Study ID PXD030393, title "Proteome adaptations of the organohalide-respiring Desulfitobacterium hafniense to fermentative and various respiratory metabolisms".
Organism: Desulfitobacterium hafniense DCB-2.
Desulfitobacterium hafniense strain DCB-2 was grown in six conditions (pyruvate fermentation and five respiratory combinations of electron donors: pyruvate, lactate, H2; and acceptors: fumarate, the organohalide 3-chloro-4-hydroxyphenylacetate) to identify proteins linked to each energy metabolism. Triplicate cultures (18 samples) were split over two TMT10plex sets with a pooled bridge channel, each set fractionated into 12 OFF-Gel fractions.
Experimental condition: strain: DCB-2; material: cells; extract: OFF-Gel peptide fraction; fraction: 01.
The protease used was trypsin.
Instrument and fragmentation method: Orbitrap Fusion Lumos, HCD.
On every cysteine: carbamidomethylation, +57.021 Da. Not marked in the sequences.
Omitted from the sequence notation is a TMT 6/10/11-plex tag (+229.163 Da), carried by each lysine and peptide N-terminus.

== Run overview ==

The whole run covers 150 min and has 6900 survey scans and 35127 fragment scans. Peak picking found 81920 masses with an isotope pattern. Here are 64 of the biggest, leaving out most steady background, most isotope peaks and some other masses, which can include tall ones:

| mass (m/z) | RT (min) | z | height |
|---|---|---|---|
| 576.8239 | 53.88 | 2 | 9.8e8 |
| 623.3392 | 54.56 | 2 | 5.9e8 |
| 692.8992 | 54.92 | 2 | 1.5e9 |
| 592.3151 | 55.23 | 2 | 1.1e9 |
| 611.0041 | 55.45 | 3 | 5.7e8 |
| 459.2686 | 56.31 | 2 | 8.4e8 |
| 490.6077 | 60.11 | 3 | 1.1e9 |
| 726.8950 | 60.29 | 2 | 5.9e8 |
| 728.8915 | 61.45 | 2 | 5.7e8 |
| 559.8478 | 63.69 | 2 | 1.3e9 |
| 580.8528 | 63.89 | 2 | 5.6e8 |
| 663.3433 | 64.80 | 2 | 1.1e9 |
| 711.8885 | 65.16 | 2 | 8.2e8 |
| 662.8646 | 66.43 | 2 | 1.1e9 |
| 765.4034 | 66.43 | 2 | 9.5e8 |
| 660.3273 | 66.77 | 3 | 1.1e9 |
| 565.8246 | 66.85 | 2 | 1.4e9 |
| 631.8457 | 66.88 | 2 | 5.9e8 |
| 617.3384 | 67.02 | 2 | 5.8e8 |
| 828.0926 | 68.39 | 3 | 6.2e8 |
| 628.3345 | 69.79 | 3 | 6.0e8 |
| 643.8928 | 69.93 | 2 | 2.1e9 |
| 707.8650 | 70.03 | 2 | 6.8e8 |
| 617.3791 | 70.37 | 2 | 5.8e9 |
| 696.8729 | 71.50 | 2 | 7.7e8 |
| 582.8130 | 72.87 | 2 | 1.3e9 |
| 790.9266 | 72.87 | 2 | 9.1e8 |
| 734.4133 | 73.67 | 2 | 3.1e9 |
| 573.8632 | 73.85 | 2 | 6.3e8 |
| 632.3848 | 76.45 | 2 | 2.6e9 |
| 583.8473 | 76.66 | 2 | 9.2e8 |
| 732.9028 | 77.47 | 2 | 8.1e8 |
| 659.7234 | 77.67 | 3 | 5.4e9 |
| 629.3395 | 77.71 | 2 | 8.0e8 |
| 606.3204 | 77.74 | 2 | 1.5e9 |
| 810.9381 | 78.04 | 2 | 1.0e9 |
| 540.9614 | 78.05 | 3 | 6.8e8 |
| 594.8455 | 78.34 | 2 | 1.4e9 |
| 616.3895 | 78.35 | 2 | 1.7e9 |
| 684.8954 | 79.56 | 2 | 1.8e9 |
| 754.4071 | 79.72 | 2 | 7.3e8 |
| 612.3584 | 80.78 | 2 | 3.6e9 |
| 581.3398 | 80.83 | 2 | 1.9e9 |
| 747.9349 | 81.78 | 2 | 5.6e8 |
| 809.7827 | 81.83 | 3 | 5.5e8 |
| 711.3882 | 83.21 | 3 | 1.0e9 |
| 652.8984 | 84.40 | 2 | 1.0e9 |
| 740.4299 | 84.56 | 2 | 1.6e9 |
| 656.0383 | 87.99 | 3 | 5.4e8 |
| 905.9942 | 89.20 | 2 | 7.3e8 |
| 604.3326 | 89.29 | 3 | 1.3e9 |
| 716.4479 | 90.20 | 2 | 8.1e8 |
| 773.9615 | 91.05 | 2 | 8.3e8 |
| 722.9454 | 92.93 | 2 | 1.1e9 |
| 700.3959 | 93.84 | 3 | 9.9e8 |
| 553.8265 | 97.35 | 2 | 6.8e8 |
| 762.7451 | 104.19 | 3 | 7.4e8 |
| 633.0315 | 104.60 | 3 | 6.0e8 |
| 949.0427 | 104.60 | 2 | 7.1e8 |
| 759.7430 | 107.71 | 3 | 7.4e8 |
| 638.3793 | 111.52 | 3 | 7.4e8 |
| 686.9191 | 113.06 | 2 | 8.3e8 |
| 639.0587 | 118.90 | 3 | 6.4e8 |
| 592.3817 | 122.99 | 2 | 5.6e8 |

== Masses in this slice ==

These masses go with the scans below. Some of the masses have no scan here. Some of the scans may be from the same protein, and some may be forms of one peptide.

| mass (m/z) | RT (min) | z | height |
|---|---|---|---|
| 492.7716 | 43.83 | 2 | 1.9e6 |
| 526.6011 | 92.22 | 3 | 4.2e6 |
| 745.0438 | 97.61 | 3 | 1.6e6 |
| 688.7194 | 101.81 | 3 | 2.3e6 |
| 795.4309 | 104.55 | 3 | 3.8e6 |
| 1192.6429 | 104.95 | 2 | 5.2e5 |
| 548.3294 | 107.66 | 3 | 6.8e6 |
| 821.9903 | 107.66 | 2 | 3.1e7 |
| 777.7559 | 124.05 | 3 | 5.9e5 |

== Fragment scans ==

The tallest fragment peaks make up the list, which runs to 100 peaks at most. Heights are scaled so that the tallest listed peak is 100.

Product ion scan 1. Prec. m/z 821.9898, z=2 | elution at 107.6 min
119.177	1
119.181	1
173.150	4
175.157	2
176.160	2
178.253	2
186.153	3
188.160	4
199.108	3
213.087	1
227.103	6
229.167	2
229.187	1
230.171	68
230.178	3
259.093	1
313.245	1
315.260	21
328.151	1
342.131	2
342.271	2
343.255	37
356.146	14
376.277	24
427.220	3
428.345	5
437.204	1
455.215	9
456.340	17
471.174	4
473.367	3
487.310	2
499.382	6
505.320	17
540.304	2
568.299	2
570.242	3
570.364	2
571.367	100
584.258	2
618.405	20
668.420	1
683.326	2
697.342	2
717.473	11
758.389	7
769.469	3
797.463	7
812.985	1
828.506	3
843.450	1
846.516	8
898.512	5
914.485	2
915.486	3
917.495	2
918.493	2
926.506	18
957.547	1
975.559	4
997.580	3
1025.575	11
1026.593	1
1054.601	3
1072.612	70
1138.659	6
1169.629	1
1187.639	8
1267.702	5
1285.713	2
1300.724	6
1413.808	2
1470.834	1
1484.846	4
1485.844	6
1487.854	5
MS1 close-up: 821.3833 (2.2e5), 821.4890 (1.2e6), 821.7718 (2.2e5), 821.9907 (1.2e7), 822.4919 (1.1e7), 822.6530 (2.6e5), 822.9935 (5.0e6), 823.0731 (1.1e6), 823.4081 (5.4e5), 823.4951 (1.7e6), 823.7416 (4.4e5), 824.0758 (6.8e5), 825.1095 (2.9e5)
Candidate: LLDPEEVLEK
Estimated confidence: 0.99
Protein: Precorrin-2 C20-methyltransferase (Dhaf_1297, B8G235)
Fragment ions:
mz,ion
199.108,internal PE-CO
213.087,internal DP
227.103,internal PE
230.171,tag ion
259.093,internal EE
315.260,a1
342.131,internal DPE
343.255,b1
356.146,internal PEE
376.277,y1
428.345,a2
455.215,internal LDPE
456.340,b2
471.174,internal DPEE
487.310,y2-H2O
505.320,y2
568.299,internal PEEVL
571.367,b3
618.405,y3
668.420,b4
697.342,internal PEEVLE
717.473,y4
769.469,a5
797.463,b5
812.985,prec-H2O²⁺
828.506,y5-H2O
846.516,y5
898.512,a6
926.506,b6
957.547,y6-H2O
975.559,y6
997.580,a7
1025.575,b7
1054.601,y7-H2O
1072.612,y7
1138.659,b8
1169.629,y8-H2O
1187.639,y8
1267.702,b9
1300.724,y9

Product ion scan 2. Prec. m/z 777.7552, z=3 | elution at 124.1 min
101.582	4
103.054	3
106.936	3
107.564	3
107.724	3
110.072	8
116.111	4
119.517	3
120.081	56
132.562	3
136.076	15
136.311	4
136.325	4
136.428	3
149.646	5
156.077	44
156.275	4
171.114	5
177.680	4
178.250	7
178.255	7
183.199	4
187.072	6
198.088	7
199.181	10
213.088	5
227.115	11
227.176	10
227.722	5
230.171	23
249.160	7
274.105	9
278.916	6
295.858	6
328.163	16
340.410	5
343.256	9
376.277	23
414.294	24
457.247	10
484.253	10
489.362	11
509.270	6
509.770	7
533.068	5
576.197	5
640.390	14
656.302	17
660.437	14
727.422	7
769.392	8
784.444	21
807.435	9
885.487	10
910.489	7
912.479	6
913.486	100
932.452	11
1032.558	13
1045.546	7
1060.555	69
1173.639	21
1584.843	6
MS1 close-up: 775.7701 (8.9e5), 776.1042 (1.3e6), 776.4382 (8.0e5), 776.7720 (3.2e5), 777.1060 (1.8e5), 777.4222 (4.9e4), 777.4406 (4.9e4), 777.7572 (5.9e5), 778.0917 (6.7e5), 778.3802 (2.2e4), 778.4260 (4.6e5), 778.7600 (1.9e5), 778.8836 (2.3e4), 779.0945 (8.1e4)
Candidate: IAPESGEFIIIYLGDGVTAH
Estimated confidence: 0.99
Protein: Glyoxalase/bleomycin resistance protein/dioxygenase (Dhaf_4885, B8G0E3)
Fragment ions:
mz,ion
110.072,immonium H
120.081,immonium F
136.076,immonium Y
156.077,y1
171.114,internal LG
187.072,internal GE
199.181,internal II-CO
227.115,y2
227.176,internal II
230.171,tag ion
274.105,internal ESG
328.163,y3
343.256,b1
414.294,b2
484.253,y5
640.390,b4
656.302,y7
727.422,b5
769.392,y8
784.444,b6
885.487,a7
913.486,b7
932.452,y9
1032.558,a8
1060.555,b8
1173.639,b9

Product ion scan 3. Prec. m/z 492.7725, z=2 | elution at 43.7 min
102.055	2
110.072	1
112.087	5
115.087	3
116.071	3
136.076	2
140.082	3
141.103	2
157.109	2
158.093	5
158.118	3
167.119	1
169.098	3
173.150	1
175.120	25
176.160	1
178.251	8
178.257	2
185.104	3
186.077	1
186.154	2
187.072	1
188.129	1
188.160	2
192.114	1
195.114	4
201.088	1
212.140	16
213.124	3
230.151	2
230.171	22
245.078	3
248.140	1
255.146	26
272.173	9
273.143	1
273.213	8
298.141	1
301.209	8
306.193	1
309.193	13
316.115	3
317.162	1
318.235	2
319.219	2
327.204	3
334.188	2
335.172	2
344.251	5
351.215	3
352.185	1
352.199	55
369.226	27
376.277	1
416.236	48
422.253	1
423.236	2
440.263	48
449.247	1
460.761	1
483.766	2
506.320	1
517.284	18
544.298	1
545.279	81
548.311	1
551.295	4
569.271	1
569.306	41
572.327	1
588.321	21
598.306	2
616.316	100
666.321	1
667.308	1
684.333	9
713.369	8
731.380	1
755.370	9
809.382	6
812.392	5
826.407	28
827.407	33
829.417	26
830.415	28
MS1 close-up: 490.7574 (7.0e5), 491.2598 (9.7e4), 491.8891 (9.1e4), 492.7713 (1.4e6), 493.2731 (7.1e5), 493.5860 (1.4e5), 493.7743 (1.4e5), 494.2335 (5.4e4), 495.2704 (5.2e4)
Candidate: ADEAPPR
Estimated confidence: 0.99
Protein: Mycothiol-dependent maleylpyruvate isomerase metal-binding domain-containing protein (Dhaf_4594, B8FWU7)
Fragment ions:
mz,ion
102.055,immonium E
112.087,immonium R-NH3
141.103,internal AP-CO
157.109,y1-H2O
158.093,y1-NH3
167.119,internal PP-CO
169.098,internal AP
175.120,y1
195.114,internal PP
201.088,internal EA
230.171,tag ion
245.078,internal DE
255.146,y2-NH3
272.173,y2
273.213,a1
298.141,internal EAP
301.209,b1
316.115,internal DEA
351.215,y3-H2O
352.199,y3-NH3
369.226,y3
416.236,b2
422.253,y4-H2O
423.236,y4-NH3
440.263,y4
483.766,prec-H2O²⁺
517.284,a3
545.279,b3
551.295,y5-H2O
569.306,y5
588.321,a4
598.306,b4-H2O
616.316,b4
666.321,y6-H2O
667.308,y6-NH3
684.333,y6
713.369,b5

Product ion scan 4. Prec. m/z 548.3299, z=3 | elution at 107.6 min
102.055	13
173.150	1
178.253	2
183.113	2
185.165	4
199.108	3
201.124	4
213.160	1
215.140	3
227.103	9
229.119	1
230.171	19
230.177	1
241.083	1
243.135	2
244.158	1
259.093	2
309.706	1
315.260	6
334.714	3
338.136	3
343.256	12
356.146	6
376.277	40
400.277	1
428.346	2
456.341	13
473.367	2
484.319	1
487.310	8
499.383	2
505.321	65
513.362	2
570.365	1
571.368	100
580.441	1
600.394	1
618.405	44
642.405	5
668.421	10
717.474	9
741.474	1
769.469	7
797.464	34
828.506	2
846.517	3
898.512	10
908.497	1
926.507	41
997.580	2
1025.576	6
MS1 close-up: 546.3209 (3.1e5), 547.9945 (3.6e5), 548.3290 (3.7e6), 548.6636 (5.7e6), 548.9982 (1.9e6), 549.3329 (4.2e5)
The same neutral mass as scan 1, in a different charge state and at about the same time. Shared peaks include that scan's b5, b6, b7, y1, y2, y3, y4 and y5.
Candidate: LLDPEEVLEK
Estimated confidence: 0.99
Protein: Precorrin-2 C20-methyltransferase (Dhaf_1297, B8G235)
Fragment ions:
mz,ion
102.055,immonium E
185.165,internal VL-CO
199.108,internal PE-CO
201.124,internal LD-CO
213.160,internal VL
215.140,internal LE-CO
227.103,internal PE
229.119,internal LD
230.171,tag ion
241.083,internal EE-H2O
243.135,internal LE
244.158,y2-H2O²⁺
259.093,internal EE
309.706,y3²⁺
315.260,a1
338.136,internal PEE-H2O
343.256,b1
356.146,internal PEE
376.277,y1
428.346,a2
456.341,b2
487.310,y2-H2O
505.321,y2
571.368,b3
600.394,y3-H2O
618.405,y3
668.421,b4
717.474,y4
769.469,a5
797.464,b5
828.506,y5-H2O
846.517,y5
898.512,a6
908.497,b6-H2O
926.507,b6
997.580,a7
1025.576,b7

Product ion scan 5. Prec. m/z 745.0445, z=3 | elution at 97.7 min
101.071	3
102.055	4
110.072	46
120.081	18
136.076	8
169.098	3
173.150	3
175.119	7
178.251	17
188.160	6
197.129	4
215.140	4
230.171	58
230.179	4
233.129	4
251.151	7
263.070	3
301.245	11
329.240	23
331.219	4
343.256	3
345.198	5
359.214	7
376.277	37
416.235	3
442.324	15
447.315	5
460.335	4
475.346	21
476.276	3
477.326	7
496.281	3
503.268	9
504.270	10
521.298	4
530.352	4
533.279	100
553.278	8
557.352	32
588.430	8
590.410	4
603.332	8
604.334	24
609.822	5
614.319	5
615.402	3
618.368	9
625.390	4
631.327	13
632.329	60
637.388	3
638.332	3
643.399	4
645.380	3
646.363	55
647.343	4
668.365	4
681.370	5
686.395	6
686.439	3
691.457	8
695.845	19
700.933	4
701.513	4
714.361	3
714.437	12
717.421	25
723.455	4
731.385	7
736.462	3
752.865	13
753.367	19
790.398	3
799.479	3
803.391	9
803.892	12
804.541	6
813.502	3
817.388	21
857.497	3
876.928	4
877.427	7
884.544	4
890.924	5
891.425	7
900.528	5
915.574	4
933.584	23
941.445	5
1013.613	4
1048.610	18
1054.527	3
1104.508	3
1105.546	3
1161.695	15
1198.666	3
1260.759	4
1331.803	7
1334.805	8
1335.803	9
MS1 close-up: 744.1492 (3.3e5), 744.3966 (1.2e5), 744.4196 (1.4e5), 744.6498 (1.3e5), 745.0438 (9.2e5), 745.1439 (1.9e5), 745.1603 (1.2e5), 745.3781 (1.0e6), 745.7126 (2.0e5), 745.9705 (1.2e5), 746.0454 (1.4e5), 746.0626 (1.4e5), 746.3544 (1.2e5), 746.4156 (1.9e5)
Candidate: DRTEPYNLGDNEFHLAL
Estimated confidence: 0.65
Protein: Glyoxalase/bleomycin resistance protein/dioxygenase (Dhaf_4885, B8G0E3), if the peptide is right
Fragment ions:
mz,ion
102.055,immonium E
110.072,immonium H
120.081,immonium F
136.076,immonium Y
230.171,tag ion
251.151,b2²⁺
345.198,b1
553.278,b7²⁺
609.822,b8²⁺
638.332,b9²⁺
695.845,b10²⁺
714.361,b4-NH3
731.385,b4
752.865,b11²⁺
753.367,b11²⁺ M+1
817.388,b12²⁺
890.924,b13²⁺
891.425,b13²⁺ M+1
941.445,y8-NH3
1105.546,b7

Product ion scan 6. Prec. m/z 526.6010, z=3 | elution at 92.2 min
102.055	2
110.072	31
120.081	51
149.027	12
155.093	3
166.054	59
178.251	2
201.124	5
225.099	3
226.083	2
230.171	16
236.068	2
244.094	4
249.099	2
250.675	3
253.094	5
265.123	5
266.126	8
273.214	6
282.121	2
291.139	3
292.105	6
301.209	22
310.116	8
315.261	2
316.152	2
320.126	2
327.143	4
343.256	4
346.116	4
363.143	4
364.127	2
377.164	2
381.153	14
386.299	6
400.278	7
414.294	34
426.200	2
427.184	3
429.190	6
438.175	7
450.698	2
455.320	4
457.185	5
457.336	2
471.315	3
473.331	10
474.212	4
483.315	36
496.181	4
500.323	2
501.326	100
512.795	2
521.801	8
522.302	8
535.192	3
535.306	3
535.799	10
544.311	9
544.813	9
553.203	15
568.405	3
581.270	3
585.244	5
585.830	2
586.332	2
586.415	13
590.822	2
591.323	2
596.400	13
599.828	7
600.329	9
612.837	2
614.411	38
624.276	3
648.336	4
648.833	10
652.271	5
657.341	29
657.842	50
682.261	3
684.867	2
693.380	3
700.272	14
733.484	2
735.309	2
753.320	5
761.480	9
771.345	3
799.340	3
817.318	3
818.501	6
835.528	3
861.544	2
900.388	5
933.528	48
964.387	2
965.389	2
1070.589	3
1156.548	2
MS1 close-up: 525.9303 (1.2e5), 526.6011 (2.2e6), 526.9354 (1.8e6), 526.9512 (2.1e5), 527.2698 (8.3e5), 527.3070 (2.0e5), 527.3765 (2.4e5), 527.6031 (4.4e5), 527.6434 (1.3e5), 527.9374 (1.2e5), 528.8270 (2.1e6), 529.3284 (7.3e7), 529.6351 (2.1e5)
Candidate: unknown

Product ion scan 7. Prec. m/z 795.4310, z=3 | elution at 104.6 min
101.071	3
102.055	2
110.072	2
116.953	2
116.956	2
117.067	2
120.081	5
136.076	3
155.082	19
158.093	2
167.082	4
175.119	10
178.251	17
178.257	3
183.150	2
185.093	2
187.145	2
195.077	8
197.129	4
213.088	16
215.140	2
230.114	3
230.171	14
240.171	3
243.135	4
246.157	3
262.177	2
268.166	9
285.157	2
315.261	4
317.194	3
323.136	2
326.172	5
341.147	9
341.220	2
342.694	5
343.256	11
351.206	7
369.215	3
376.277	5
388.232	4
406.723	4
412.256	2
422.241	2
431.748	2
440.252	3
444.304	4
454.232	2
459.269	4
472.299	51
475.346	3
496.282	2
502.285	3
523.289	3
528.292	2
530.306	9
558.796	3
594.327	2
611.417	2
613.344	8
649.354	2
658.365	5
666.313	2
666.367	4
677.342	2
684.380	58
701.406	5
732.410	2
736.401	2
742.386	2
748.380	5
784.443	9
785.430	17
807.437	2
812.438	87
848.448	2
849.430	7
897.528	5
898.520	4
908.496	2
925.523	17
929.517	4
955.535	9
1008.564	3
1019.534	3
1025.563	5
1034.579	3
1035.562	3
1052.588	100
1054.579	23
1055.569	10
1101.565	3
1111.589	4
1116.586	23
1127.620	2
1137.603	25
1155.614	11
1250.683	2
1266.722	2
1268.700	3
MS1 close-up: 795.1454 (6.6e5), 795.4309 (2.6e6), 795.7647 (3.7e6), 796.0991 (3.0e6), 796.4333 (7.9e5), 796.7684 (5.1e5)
Candidate: LEPDQIETIPGITAM(ox)AAAAAR
Estimated confidence: 0.99
Protein: Precorrin-2 C20-methyltransferase (Dhaf_1297, B8G235)
Fragment ions:
mz,ion
101.071,immonium Q
102.055,immonium E
155.082,internal PG
158.093,y1-NH3
175.119,y1
185.093,internal PD-CO
187.145,internal TI-CO
197.129,internal TI-H2O
213.088,internal PD
215.140,internal TI
230.171,tag ion
243.135,internal IE
246.157,y2
268.166,internal IPG
285.157,internal AAAA
315.261,a1
317.194,y3
341.147,internal PDQ
343.256,b1
369.215,internal TIPG
388.232,y4
440.252,internal PGITA
444.304,a2
454.232,internal PDQI
459.269,y5
472.299,b2
530.306,y6
558.796,y12²⁺
613.344,y7-CH4SO
666.367,b4-H2O
677.342,y7
684.380,b4
748.380,y8
784.443,a5
785.430,y9-CH4SO
812.438,b5
849.430,y9
897.528,a6
898.520,y10-CH4SO
908.496,b6-NH3
925.523,b6
955.535,y11-CH4SO
1019.534,y11
1052.588,y12-CH4SO
1116.586,y12
1127.620,a8
1137.603,b8-H2O
1155.614,b8
1250.683,b9-H2O
1266.722,y14-CH4SO
1268.700,b9

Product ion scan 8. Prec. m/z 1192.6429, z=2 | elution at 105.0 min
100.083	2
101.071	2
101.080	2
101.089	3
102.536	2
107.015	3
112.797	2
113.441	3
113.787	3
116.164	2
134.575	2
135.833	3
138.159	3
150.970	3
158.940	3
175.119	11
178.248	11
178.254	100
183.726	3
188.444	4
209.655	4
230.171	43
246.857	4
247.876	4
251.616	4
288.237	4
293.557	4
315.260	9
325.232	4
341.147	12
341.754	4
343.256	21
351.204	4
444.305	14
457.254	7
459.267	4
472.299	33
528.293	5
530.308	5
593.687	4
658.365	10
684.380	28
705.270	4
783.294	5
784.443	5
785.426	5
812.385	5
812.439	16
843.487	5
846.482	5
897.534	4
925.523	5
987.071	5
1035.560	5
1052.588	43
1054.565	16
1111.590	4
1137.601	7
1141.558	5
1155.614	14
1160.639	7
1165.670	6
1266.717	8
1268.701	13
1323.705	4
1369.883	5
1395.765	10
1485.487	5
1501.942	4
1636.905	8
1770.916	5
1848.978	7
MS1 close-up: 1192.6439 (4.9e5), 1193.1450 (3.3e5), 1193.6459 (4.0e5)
Same neutral mass as scan 7, at another charge and at about the same time. The peaks in common include that scan's b4, b5, b6, b8, b9, y1, y5 and y6.
Candidate: LEPDQIETIPGITAM(ox)AAAAAR
Estimated confidence: 0.99
Protein: Precorrin-2 C20-methyltransferase (Dhaf_1297, B8G235)
Fragment ions:
mz,ion
101.071,immonium Q
175.119,y1
230.171,tag ion
315.260,a1
341.147,internal PDQ
343.256,b1
444.305,a2
459.267,y5
472.299,b2
530.308,y6
684.380,b4
784.443,a5
785.426,y9-CH4SO
812.439,b5
897.534,a6
925.523,b6
1052.588,y12-CH4SO
1054.565,b7
1137.601,b8-H2O
1155.614,b8
1160.639,prec-CH4SO²⁺
1165.670,y13-CH4SO
1266.717,y14-CH4SO
1268.701,b9
1395.765,y15-CH4SO
1636.905,b13
1848.978,y19-CH4SO

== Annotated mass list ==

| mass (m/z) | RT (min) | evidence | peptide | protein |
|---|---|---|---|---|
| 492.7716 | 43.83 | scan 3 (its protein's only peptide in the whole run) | ADEAPPR | Mycothiol-dependent maleylpyruvate isomerase metal-binding domain-containing protein (B8FWU7) (rests on one peptide) |
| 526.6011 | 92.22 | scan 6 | unassigned | - |
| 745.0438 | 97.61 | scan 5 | DRTEPYNLGDNEFHLAL (uncertain) | Glyoxalase/bleomycin resistance protein/dioxygenase (B8G0E3), if the peptide is right |
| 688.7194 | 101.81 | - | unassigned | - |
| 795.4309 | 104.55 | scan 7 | LEPDQIETIPGITAM(ox)AAAAAR | Precorrin-2 C20-methyltransferase (B8G235) |
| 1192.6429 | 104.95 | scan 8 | LEPDQIETIPGITAM(ox)AAAAAR | Precorrin-2 C20-methyltransferase (B8G235) |
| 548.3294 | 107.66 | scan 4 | LLDPEEVLEK | Precorrin-2 C20-methyltransferase (B8G235) |
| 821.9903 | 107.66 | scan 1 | LLDPEEVLEK | Precorrin-2 C20-methyltransferase (B8G235) |
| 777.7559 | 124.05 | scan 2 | IAPESGEFIIIYLGDGVTAH | Glyoxalase/bleomycin resistance protein/dioxygenase (B8G0E3) |

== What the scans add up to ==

- Scans 1, 4, 7 and 8: 2 peptides of Precorrin-2 C20-methyltransferase (Dhaf_1297, B8G235). These scans cover residues 136-156 and 224-233 of its 247 residues.